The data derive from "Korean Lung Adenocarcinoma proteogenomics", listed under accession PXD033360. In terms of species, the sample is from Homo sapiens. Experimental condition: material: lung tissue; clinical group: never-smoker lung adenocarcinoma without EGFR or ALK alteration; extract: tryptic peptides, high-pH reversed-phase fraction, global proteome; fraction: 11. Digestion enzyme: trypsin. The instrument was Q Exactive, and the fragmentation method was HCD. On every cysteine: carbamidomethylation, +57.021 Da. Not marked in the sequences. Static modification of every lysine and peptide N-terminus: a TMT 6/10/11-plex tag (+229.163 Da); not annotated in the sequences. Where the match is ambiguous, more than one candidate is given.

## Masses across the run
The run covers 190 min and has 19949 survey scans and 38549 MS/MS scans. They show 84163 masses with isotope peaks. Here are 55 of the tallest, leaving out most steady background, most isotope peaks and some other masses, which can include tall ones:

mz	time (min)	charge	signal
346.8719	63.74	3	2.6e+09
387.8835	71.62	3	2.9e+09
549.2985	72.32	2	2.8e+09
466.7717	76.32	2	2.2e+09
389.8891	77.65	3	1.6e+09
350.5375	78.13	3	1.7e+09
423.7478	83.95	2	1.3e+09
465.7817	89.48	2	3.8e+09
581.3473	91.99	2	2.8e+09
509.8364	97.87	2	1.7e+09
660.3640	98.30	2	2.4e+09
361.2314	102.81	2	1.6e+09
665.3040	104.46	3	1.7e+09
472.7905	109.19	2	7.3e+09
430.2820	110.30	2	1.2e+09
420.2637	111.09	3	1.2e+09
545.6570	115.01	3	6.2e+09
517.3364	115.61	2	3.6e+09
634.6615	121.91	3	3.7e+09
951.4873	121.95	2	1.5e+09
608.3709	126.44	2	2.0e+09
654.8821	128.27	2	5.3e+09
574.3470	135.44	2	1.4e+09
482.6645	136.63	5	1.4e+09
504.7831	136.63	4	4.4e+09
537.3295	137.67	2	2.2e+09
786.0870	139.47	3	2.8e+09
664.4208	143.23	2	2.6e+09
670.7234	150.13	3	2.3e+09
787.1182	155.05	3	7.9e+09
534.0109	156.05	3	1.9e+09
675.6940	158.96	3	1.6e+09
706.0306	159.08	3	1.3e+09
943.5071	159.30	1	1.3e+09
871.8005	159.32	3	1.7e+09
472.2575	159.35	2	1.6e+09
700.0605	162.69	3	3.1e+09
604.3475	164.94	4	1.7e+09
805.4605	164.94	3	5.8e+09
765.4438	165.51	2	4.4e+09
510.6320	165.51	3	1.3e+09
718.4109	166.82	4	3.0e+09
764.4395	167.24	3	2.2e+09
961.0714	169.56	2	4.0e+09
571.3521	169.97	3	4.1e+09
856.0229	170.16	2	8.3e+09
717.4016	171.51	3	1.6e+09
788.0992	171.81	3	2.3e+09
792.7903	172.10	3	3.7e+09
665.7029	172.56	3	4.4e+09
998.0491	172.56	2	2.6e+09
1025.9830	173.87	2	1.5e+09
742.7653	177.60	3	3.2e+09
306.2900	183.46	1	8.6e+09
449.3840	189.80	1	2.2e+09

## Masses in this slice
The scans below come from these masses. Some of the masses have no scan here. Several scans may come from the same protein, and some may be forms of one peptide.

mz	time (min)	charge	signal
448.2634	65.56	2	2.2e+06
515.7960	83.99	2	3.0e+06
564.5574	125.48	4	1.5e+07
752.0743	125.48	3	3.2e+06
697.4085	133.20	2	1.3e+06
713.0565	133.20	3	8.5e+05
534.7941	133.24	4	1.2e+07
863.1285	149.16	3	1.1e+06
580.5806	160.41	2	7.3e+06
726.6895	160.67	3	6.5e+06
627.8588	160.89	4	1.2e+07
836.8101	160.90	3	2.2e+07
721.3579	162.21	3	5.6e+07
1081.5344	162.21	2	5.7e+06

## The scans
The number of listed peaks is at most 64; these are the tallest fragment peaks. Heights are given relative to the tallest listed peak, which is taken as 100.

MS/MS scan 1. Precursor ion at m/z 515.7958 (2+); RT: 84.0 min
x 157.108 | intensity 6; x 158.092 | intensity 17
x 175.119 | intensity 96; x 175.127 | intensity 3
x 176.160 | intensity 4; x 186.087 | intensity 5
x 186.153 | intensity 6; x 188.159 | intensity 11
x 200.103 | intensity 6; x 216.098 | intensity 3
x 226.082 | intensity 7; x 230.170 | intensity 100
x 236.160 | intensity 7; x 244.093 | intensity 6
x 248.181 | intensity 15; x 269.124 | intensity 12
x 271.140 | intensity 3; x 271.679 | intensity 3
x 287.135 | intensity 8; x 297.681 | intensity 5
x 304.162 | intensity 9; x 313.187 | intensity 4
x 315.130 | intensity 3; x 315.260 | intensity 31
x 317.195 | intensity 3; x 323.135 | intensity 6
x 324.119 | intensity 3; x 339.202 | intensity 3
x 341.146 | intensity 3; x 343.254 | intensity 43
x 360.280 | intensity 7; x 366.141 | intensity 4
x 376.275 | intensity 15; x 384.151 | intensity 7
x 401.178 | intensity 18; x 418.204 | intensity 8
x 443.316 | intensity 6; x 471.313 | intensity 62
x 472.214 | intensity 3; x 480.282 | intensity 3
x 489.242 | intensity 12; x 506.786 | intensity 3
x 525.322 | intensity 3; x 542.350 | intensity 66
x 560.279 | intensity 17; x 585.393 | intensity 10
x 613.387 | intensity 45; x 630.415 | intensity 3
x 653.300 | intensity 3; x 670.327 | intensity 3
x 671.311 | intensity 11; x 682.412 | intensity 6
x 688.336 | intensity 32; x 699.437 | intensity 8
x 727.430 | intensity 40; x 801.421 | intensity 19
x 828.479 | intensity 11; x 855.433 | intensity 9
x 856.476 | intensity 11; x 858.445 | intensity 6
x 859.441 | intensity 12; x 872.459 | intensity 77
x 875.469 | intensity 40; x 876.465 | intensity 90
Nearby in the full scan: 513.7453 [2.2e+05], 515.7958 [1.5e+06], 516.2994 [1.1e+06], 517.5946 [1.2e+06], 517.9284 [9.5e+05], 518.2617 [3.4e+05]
Annotated peaks:
* 157.108 = y(1)-H2O
* 158.092 = y(1)-NH3
* 175.119 = y(1)
* 186.087 = int(AN)
* 200.103 = int(QA)
* 216.098 = int(NE-CO)
* 226.082 = int(NE-H2O)
* 230.170 = whole tag
* 244.093 = int(NE)
* 271.140 = int(QAA)
* 287.135 = y(2)-NH3
* 304.162 = y(2)
* 315.130 = int(ANE)
* 315.260 = a(1)
* 343.254 = b(1)
* 401.178 = y(3)-NH3
* 418.204 = y(3)
* 443.316 = a(2)
* 471.313 = b(2)
* 472.214 = y(4)-NH3
* 489.242 = y(4)
* 506.786 = precursor-H2O^2
* 525.322 = b(3)-NH3
* 542.350 = b(3)
* 560.279 = y(5)
* 585.393 = a(4)
* 613.387 = b(4)
* 670.327 = y(6)-H2O
* 671.311 = y(6)-NH3
* 688.336 = y(6)
* 699.437 = a(5)
* 727.430 = b(5)
* 828.479 = a(6)
* 856.476 = b(6)
Interpretation: LQAANER
Confidence: 99%

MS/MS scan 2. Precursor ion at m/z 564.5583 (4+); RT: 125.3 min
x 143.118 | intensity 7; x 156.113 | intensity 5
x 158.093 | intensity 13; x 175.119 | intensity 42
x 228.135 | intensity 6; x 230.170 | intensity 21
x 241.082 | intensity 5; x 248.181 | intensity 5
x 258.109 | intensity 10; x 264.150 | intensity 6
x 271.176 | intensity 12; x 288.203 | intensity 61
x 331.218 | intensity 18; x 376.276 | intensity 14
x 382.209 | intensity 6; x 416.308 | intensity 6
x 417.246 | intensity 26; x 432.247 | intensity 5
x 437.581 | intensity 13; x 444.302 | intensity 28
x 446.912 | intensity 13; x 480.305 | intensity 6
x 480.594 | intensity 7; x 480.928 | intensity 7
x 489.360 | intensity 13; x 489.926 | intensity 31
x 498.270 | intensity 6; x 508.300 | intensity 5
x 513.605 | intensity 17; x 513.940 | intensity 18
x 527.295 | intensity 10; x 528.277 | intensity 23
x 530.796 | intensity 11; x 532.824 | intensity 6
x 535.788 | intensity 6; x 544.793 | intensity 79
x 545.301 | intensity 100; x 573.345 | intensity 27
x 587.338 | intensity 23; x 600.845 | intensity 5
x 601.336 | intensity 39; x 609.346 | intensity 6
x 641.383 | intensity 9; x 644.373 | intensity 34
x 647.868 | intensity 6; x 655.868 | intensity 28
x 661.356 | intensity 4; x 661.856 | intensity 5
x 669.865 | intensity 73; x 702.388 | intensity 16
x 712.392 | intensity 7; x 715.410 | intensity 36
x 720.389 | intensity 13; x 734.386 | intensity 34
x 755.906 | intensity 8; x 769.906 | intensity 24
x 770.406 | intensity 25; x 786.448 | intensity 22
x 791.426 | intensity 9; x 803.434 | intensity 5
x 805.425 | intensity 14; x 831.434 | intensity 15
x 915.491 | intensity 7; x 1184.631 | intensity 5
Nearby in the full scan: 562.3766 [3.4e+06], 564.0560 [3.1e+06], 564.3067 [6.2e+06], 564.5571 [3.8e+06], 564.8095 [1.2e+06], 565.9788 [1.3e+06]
Annotated peaks:
* 158.093 = y(1)-NH3
* 175.119 = y(1)
* 228.135 = int(VQ)
* 230.170 = whole tag
* 258.109 = int(QE)
* 264.150 = y(4)-H2O^2
* 271.176 = y(2)-NH3
* 288.203 = y(2)
* 331.218 = b(1)
* 416.308 = a(2)
* 417.246 = y(3)
* 444.302 = b(2)
* 446.912 = b(9)^3
* 489.926 = b(10)^3
* 508.300 = int(TRIH)
* 513.605 = b(11)^3
* 513.940 = b(11)^3 M+1
* 527.295 = y(4)-H2O
* 528.277 = y(4)-NH3
* 535.788 = b(7)-H2O^2
* 544.793 = b(7)^2
* 545.301 = y(4)
* 573.345 = b(3)
* 601.336 = b(8)^2
* 644.373 = y(5)
* 661.356 = b(9)-NH3^2
* 661.856 = b(9)-NH3^2 M+1
* 669.865 = b(9)^2
* 702.388 = b(4)
* 715.410 = y(6)
* 734.386 = b(10)^2
* 769.906 = b(11)^2
* 770.406 = b(11)^2 M+1
* 786.448 = y(7)
* 803.434 = a(5)
* 805.425 = b(12)^2
* 831.434 = b(5)
* 915.491 = y(8)
* 1184.631 = b(8)-NH3
Interpretation: TLEEETRIHEAAVQELR isolated at M+2
Confidence: 99%

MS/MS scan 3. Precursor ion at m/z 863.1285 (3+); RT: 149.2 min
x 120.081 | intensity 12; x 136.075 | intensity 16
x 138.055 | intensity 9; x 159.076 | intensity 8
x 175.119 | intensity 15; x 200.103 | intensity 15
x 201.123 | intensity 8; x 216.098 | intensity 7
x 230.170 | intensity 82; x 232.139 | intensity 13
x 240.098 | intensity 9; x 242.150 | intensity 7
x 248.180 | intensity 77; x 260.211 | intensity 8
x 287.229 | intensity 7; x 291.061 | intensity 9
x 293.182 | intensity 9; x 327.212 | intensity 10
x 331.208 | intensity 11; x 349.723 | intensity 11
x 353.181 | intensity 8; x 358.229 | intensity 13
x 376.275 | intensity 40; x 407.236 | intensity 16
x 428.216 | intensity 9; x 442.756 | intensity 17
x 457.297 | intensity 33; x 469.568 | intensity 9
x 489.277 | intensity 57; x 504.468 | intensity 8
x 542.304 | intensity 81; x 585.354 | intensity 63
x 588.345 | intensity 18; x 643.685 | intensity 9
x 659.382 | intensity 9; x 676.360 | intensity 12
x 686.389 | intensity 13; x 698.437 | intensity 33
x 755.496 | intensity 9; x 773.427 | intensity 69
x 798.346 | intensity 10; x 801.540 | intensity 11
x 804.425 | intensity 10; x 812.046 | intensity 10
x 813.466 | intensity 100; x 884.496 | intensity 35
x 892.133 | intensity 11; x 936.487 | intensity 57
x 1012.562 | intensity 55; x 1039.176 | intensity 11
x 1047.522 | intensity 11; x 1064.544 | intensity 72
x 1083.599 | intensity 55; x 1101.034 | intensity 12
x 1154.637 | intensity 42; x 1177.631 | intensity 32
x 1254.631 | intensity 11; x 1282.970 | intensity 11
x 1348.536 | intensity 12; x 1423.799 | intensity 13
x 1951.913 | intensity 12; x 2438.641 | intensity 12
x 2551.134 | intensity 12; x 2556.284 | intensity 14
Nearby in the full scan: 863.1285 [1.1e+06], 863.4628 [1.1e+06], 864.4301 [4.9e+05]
Annotated peaks:
* 136.075 = immonium Y
* 159.076 = int(GT)
* 175.119 = y(1)
* 200.103 = int(AQ)
* 201.123 = int(TV)
* 230.170 = whole tag
* 232.139 = y(2)
* 242.150 = int(QL)
* 331.208 = y(3)
* 358.229 = b(1)
* 428.216 = int(QLDA)
* 457.297 = b(2)
* 489.277 = y(5)
* 585.354 = b(3)
* 588.345 = y(6)
* 659.382 = y(7)
* 698.437 = b(4)
* 773.427 = y(9)
* 813.466 = b(5)
* 884.496 = b(6)
* 936.487 = y(10)
* 1012.562 = b(7)
* 1047.522 = y(11)-NH3
* 1064.544 = y(11)
* 1083.599 = b(8)
* 1154.637 = b(9)
* 1177.631 = y(12)
Interpretation: QVQLDAQAAQQLQYGGAVGTVGR
Confidence: 99%

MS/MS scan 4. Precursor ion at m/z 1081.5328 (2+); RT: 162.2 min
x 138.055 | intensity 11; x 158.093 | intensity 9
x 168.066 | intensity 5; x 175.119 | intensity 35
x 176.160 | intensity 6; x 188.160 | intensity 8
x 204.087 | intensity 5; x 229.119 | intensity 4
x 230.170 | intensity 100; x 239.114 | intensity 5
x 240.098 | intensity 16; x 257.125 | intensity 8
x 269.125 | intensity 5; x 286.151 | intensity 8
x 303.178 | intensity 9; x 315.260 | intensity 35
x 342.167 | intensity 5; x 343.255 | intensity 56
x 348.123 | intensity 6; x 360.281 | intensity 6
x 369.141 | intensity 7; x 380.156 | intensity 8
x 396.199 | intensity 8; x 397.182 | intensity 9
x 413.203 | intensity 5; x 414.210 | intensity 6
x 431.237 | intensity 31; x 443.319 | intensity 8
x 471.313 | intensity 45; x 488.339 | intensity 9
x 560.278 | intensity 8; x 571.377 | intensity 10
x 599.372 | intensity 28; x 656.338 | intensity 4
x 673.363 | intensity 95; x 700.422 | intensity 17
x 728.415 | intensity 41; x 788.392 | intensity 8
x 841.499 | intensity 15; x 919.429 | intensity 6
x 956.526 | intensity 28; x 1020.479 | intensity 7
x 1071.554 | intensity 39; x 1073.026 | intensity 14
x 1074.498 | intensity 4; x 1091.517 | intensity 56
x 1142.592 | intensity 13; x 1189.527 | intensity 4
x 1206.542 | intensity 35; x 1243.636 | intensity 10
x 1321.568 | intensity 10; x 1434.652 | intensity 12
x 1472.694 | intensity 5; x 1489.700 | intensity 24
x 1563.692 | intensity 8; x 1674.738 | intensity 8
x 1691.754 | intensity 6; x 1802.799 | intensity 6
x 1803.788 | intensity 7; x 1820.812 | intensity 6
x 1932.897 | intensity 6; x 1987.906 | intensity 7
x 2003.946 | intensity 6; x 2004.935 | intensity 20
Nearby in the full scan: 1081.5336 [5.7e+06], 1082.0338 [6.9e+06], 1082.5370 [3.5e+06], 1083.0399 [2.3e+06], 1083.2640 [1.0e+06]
Annotated peaks:
* 158.093 = y(1)-NH3
* 175.119 = y(1)
* 229.119 = int(LD)
* 230.170 = whole tag
* 257.125 = int(QQ)
* 286.151 = y(2)-NH3
* 303.178 = y(2)
* 315.260 = a(1)
* 343.255 = b(1)
* 348.123 = int(TMD)
* 414.210 = y(3)-NH3
* 431.237 = y(3)
* 443.319 = a(2)
* 471.313 = b(2)
* 560.278 = y(4)
* 571.377 = a(3)
* 599.372 = b(3)
* 656.338 = y(5)-NH3
* 673.363 = y(5)
* 700.422 = a(4)
* 728.415 = b(4)
* 788.392 = y(6)
* 841.499 = b(5)
* 919.429 = y(7)
* 956.526 = b(6)
* 1020.479 = y(8)
* 1071.554 = b(7)
* 1073.026 = precursor-NH3^2
* 1074.498 = y(9)-NH3
* 1091.517 = y(9)
* 1142.592 = b(8)
* 1189.527 = y(10)-NH3
* 1206.542 = y(10)
* 1243.636 = b(9)
* 1321.568 = y(11)
* 1434.652 = y(12)
* 1489.700 = b(11)
* 1563.692 = y(13)
* 1674.738 = y(14)-NH3
* 1691.754 = y(14)
* 1802.799 = y(15)-NH3
* 1803.788 = y(15)-NH3 M+1
Interpretation: LQQELDDATMDLEQQR
Confidence: 99%

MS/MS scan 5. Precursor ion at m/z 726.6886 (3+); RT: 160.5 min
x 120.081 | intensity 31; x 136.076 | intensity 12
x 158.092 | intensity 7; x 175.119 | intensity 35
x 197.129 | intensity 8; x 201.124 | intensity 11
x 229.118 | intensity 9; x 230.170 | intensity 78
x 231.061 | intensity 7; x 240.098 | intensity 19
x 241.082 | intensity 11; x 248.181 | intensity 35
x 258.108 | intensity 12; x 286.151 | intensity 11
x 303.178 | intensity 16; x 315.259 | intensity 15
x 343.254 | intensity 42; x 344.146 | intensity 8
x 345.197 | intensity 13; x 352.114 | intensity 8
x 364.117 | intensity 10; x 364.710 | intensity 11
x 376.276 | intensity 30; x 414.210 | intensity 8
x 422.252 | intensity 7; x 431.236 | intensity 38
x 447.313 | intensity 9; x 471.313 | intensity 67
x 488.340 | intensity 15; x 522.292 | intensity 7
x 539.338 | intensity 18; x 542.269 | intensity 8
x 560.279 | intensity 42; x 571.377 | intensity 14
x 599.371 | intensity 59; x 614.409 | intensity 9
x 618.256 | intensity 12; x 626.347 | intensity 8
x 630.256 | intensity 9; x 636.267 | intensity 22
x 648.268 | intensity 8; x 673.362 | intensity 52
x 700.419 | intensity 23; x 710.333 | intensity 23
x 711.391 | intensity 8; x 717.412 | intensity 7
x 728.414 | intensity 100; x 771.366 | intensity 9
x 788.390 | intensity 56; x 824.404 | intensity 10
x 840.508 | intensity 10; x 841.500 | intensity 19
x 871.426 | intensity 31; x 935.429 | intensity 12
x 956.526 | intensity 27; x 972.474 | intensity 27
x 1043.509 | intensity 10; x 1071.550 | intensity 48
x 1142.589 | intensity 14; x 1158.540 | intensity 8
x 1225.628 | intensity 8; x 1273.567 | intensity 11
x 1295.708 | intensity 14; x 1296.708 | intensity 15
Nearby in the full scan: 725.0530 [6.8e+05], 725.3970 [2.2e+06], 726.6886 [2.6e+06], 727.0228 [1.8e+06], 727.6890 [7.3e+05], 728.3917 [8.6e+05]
Against scan 4, the neutral mass is about 15.99 Da heavier. Shared peaks include scan 4's b(7), b(8), y(1), y(2), y(3), y(4), y(5) and y(6). Moved by the same mass: that scan's y(7) to 935.429.
Annotated peaks:
* 158.092 = y(1)-NH3
* 175.119 = y(1)
* 201.124 = int(LD-CO)
* 229.118 = int(LD)
* 230.170 = whole tag
* 231.061 = int(DD)
* 240.098 = int(QE-H2O)
* 258.108 = int(QE)
* 286.151 = y(2)-NH3
* 303.178 = y(2)
* 315.259 = a(1)
* 343.254 = b(1)
* 344.146 = int(LDD)
* 364.117 = int(TM(ox)D)
* 414.210 = y(3)-NH3
* 431.236 = y(3)
* 471.313 = b(2)
* 542.269 = y(4)-H2O
* 560.279 = y(4)
* 571.377 = a(3)
* 599.371 = b(3)
* 673.362 = y(5)
* 700.419 = a(4)
* 711.391 = b(4)-NH3
* 728.414 = b(4)
* 771.366 = y(6)-NH3
* 788.390 = y(6)
* 841.500 = b(5)
* 871.426 = y(7)-CH4SO
* 935.429 = y(7)
* 956.526 = b(6)
* 972.474 = y(8)-CH4SO
* 1043.509 = y(9)-CH4SO
* 1071.550 = b(7)
* 1142.589 = b(8)
* 1158.540 = y(10)-CH4SO
* 1225.628 = b(9)-H2O
* 1273.567 = y(11)-CH4SO
Interpretation: LQQELDDATM(ox)DLEQQR
Confidence: 99%

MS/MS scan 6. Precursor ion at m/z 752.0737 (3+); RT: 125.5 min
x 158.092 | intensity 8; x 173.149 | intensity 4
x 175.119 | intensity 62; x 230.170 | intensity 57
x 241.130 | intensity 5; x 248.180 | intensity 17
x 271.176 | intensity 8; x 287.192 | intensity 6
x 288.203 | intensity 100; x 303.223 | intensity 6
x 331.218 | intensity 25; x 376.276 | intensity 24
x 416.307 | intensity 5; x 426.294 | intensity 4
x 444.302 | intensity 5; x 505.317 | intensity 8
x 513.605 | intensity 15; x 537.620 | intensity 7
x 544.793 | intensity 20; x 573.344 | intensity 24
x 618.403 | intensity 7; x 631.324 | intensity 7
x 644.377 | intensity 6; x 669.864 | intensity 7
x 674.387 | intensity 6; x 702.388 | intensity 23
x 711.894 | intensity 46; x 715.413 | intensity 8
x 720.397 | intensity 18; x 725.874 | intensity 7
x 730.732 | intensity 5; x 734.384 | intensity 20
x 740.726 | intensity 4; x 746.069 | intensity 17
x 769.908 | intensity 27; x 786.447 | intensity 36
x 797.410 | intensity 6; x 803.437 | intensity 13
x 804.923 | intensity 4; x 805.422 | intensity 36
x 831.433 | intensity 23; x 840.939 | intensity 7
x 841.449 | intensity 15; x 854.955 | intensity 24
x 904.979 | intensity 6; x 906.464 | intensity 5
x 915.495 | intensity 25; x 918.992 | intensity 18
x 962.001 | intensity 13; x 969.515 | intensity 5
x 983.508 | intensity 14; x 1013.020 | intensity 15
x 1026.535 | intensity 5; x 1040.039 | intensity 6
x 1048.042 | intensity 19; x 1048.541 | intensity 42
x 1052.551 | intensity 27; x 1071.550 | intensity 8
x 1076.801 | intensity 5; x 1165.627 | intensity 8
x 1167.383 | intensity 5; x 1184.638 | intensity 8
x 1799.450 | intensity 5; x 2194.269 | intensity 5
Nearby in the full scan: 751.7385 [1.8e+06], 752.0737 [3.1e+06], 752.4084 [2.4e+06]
Annotated peaks:
* 158.092 = y(1)-NH3
* 175.119 = y(1)
* 230.170 = whole tag
* 271.176 = y(2)-NH3
* 288.203 = y(2)
* 303.223 = a(1)
* 331.218 = b(1)
* 416.307 = a(2)
* 426.294 = b(2)-H2O
* 444.302 = b(2)
* 544.793 = b(7)^2
* 573.344 = b(3)
* 644.377 = y(5)
* 669.864 = b(9)^2
* 702.388 = b(4)
* 711.894 = y(12)^2
* 715.413 = y(6)
* 725.874 = b(10)-NH3^2
* 734.384 = b(10)^2
* 746.069 = precursor-NH3^3
* 769.908 = b(11)^2
* 786.447 = y(7)
* 803.437 = a(5)
* 805.422 = b(12)^2
* 831.433 = b(5)
* 840.939 = y(14)^2
* 854.955 = b(13)^2
* 915.495 = y(8)
* 918.992 = b(14)^2
* 962.001 = y(16)^2
* 983.508 = b(15)^2
* 1052.551 = y(9)
* 1071.550 = b(7)-NH3
* 1165.627 = y(10)
* 1184.638 = b(8)-NH3
Interpretation: TLEEETRIHEAAVQELR isolated at M+1
Confidence: 99%

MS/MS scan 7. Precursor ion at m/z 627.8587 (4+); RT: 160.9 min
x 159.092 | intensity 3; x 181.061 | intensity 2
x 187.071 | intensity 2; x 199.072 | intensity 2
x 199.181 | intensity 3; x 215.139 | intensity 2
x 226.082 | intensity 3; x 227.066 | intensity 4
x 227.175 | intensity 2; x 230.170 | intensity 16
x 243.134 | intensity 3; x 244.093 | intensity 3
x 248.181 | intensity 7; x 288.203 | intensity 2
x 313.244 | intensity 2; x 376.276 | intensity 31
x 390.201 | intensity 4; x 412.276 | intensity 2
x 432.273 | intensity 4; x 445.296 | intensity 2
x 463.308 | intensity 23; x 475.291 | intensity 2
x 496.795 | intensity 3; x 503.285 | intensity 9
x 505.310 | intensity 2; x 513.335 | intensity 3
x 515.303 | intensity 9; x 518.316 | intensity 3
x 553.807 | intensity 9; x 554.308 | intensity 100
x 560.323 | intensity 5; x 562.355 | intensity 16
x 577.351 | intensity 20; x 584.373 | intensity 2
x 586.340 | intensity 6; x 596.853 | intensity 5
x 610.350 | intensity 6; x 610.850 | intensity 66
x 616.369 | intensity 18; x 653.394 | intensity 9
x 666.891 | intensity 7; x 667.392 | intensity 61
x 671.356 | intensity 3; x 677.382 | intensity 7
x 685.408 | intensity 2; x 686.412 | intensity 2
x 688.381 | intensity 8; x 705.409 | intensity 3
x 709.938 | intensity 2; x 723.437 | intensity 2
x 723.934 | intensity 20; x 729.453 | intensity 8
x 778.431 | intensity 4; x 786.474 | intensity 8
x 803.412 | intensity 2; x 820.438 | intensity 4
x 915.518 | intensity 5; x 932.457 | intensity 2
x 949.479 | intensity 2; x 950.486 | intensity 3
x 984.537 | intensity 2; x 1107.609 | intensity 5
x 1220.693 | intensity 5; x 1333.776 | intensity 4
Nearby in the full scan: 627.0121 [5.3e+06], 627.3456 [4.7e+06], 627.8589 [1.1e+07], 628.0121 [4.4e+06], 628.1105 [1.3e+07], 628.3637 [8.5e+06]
Annotated peaks:
* 199.181 = int(LL-CO)
* 215.139 = int(LE-CO)
* 227.175 = int(LL)
* 230.170 = whole tag
* 243.134 = int(LE)
* 244.093 = int(DQ)
* 376.276 = y(1)
* 432.273 = b(3)^2
* 445.296 = y(2)-H2O
* 463.308 = y(2)
* 496.795 = b(4)^2
* 554.308 = b(5)^2
* 560.323 = y(3)-NH3
* 577.351 = y(3)
* 610.850 = b(6)^2
* 667.392 = b(7)^2
* 688.381 = y(4)-NH3
* 705.409 = y(4)
* 723.934 = b(8)^2
* 803.412 = y(5)-NH3
* 820.438 = y(5)
* 932.457 = y(6)-NH3
* 949.479 = y(6)
* 1107.609 = b(5)
* 1220.693 = b(6)
* 1333.776 = b(7)
Interpretation: KFEEDLLLLEDQNSK
Confidence: 99%

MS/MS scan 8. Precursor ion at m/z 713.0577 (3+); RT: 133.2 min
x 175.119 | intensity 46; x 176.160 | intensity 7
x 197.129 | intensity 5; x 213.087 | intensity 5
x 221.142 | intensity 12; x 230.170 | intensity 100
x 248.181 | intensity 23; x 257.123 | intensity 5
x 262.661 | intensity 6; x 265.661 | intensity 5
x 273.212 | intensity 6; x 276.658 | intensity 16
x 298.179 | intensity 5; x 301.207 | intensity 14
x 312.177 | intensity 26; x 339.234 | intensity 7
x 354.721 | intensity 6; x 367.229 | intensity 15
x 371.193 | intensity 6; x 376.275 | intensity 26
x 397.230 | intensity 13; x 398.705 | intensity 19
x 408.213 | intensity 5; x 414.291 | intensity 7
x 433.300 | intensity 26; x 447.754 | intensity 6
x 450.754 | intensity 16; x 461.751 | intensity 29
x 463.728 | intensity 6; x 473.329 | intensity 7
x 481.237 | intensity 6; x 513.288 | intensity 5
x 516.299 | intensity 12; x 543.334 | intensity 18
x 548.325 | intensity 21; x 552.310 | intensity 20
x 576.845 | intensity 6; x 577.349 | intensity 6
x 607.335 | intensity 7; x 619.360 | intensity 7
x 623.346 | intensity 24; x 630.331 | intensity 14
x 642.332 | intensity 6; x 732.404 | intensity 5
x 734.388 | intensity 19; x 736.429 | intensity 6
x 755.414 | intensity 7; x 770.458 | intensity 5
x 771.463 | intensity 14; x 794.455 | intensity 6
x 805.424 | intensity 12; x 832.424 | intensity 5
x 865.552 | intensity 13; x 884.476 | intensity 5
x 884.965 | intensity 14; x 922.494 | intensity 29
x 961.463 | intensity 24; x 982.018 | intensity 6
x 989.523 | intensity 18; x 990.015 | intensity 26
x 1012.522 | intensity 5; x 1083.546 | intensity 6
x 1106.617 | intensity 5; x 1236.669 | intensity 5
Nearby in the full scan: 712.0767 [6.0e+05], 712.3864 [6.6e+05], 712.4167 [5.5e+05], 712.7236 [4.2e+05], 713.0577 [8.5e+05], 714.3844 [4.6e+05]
Annotated peaks:
* 175.119 = y(1)
* 230.170 = whole tag
* 257.123 = int(GQA)
* 265.661 = y(4)^2
* 276.658 = b(3)^2
* 312.177 = b(4)^2
* 339.234 = a(1)
* 367.229 = b(1)
* 371.193 = int(EQL)
* 397.230 = b(6)^2
* 450.754 = y(7)^2
* 461.751 = b(7)^2
* 513.288 = y(4)-NH3
* 552.310 = b(3)
* 607.335 = y(10)^2
* 623.346 = b(4)
* 642.332 = y(5)-NH3
* 736.429 = b(5)
* 755.414 = y(6)-NH3
* 884.965 = y(16)^2
* 922.494 = b(7)
* 1012.522 = y(8)-NH3
* 1083.546 = y(9)-NH3
* 1106.617 = b(9)
Interpretation: HGQALGELAEQLEQARR isolated at M+2
Confidence: 99%

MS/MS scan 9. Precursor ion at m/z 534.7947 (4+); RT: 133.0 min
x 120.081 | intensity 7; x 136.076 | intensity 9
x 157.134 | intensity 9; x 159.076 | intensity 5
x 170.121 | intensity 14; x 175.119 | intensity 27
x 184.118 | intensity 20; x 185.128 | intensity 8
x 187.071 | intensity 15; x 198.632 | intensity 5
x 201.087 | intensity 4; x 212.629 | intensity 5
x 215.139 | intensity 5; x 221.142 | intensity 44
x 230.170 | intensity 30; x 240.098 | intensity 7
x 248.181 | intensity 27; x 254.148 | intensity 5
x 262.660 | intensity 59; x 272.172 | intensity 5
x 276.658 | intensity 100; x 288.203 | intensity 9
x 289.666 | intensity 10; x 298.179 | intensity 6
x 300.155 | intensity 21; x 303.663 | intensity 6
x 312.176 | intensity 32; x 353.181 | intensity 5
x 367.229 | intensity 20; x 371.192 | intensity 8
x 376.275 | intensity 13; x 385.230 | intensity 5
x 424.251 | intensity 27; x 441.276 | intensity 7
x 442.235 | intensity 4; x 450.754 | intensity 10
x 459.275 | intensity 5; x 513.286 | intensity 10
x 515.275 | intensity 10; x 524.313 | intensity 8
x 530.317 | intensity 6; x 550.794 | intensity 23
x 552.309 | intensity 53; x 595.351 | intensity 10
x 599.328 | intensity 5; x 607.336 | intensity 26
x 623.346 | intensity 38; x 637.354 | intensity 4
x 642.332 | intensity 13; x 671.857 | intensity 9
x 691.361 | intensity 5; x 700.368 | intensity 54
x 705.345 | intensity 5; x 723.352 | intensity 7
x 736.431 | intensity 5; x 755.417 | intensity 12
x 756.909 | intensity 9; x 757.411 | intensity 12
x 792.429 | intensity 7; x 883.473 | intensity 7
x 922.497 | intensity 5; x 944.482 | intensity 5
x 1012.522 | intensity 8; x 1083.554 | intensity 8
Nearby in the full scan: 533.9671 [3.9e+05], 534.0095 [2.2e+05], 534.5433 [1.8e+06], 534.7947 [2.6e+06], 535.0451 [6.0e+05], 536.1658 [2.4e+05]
Annotated peaks:
* 157.134 = int(AL-CO)
* 159.076 = int(GE-CO)
* 175.119 = y(1)
* 184.118 = b(1)^2
* 185.128 = int(AL)
* 187.071 = int(GE)
* 201.087 = int(AE)
* 212.629 = b(2)^2
* 230.170 = whole tag
* 276.658 = b(3)^2
* 300.155 = int(LGE)
* 303.663 = b(4)-NH3^2
* 312.176 = b(4)^2
* 353.181 = int(EQL-H2O)
* 367.229 = b(1)
* 371.192 = int(EQL)
* 385.230 = y(3)-NH3
* 424.251 = b(2)
* 450.754 = y(7)^2
* 513.286 = y(4)-NH3
* 515.275 = y(8)^2
* 524.313 = a(3)
* 530.317 = y(4)
* 550.794 = y(9)^2
* 552.309 = b(3)
* 595.351 = a(4)
* 607.336 = y(10)^2
* 623.346 = b(4)
* 642.332 = y(5)-NH3
* 671.857 = y(11)^2
* 691.361 = y(12)-H2O^2
* 700.368 = y(12)^2
* 736.431 = b(5)
* 755.417 = y(6)-NH3
* 756.909 = y(13)^2
* 757.411 = y(13)^2 M+1
* 792.429 = y(14)^2
* 883.473 = y(7)-NH3
* 922.497 = b(7)
* 1012.522 = y(8)-NH3
* 1083.554 = y(9)-NH3
Interpretation: HGQALGELAEQLEQARR isolated at M+1
Confidence: 99%

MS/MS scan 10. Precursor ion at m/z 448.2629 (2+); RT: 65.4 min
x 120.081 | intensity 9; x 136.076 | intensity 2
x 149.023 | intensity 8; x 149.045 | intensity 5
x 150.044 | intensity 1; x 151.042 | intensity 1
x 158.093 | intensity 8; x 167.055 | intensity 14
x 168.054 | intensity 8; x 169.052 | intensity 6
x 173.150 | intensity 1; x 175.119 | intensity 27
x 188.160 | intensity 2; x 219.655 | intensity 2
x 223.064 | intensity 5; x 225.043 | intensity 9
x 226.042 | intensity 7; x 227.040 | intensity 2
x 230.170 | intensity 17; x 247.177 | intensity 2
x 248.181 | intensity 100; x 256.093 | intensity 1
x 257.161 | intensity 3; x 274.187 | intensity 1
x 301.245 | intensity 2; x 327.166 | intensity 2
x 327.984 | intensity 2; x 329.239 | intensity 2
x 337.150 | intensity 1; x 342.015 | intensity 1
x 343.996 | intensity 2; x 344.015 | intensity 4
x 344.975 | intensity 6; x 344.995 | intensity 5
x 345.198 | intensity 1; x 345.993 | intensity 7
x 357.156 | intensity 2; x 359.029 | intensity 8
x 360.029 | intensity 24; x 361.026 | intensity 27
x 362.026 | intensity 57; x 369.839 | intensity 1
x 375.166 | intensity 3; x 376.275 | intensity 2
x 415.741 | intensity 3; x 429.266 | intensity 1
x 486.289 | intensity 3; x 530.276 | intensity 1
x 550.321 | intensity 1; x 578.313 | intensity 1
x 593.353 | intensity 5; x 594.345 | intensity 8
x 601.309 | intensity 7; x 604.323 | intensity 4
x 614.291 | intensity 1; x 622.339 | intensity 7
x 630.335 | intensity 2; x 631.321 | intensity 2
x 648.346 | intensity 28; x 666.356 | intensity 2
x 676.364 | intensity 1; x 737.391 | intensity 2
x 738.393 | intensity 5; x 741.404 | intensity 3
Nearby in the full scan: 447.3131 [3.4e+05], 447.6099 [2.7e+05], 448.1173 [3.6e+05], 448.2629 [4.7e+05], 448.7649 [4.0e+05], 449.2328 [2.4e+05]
Annotated peaks: no ion series assigned
Interpretation: no peptide assigned

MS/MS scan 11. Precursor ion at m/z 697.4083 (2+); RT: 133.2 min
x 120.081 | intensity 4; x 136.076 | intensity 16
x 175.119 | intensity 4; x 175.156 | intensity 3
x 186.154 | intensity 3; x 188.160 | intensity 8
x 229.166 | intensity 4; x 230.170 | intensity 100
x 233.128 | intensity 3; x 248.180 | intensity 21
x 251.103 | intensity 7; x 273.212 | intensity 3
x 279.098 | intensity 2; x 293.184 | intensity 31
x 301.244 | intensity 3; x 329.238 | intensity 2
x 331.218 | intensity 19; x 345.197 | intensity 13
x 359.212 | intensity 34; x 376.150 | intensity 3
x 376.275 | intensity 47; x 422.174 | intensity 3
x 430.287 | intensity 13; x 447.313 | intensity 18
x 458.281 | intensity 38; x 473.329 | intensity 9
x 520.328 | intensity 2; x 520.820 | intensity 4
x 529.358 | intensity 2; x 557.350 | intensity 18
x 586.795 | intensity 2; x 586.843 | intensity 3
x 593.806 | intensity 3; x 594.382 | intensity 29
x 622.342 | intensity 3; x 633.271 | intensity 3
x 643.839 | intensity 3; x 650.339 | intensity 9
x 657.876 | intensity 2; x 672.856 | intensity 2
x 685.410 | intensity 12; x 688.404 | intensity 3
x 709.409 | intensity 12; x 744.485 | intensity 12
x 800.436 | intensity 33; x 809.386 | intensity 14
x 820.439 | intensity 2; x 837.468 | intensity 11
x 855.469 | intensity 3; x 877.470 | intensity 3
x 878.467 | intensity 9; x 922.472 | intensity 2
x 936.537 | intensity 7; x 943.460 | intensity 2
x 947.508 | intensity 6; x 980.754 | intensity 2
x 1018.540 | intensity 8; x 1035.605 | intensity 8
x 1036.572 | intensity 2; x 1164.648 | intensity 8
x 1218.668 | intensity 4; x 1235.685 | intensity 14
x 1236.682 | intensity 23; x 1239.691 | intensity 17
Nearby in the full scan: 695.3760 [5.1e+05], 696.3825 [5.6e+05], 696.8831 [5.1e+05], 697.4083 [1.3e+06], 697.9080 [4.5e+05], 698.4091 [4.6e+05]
Annotated peaks:
* 120.081 = immonium F
* 230.170 = whole tag
* 331.218 = a(1)
* 359.212 = b(1)
* 376.275 = y(1)
* 430.287 = a(2)
* 447.313 = y(2)
* 458.281 = b(2)
* 529.358 = a(3)
* 557.350 = b(3)
* 594.382 = y(3)
* 685.410 = b(4)
* 688.404 = precursor-H2O^2
* 709.409 = y(4)
* 800.436 = b(5)
* 820.439 = y(5)-NH3
* 837.468 = y(5)
* 936.537 = y(6)
* 947.508 = b(6)
* 1018.540 = b(7)
* 1035.605 = y(7)
Interpretation: EVVQN(deam)FAK
Confidence: 99%

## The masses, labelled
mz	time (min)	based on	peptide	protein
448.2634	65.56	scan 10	no label	-
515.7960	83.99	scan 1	LQAANER	FSCN1
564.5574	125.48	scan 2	TLEEETRIHEAAVQELR isolated at M+2	MYH14
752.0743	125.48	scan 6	TLEEETRIHEAAVQELR isolated at M+1	MYH14
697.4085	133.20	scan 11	EVVQN(deam)FAK	COTL1
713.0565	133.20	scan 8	HGQALGELAEQLEQARR isolated at M+2	MYH14
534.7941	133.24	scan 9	HGQALGELAEQLEQARR isolated at M+1	MYH14
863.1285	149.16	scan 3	QVQLDAQAAQQLQYGGAVGTVGR	TOLLIP
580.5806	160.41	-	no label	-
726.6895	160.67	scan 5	LQQELDDATM(ox)DLEQQR	MYH14
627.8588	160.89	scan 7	KFEEDLLLLEDQNSK	MYH14
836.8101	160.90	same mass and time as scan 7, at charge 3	KFEEDLLLLEDQNSK	MYH14
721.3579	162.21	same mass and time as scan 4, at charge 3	LQQELDDATMDLEQQR	MYH14
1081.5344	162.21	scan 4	LQQELDDATMDLEQQR	MYH14

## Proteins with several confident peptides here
- Scans 2, 4, 5, 6, 7, 8 and 9: 4 peptides of Myosin-14 (MYH14, Q7Z406). These scans cover residues 999-1013, 1199-1215, 1218-1234 and 1442-1457 of its 1995 residues.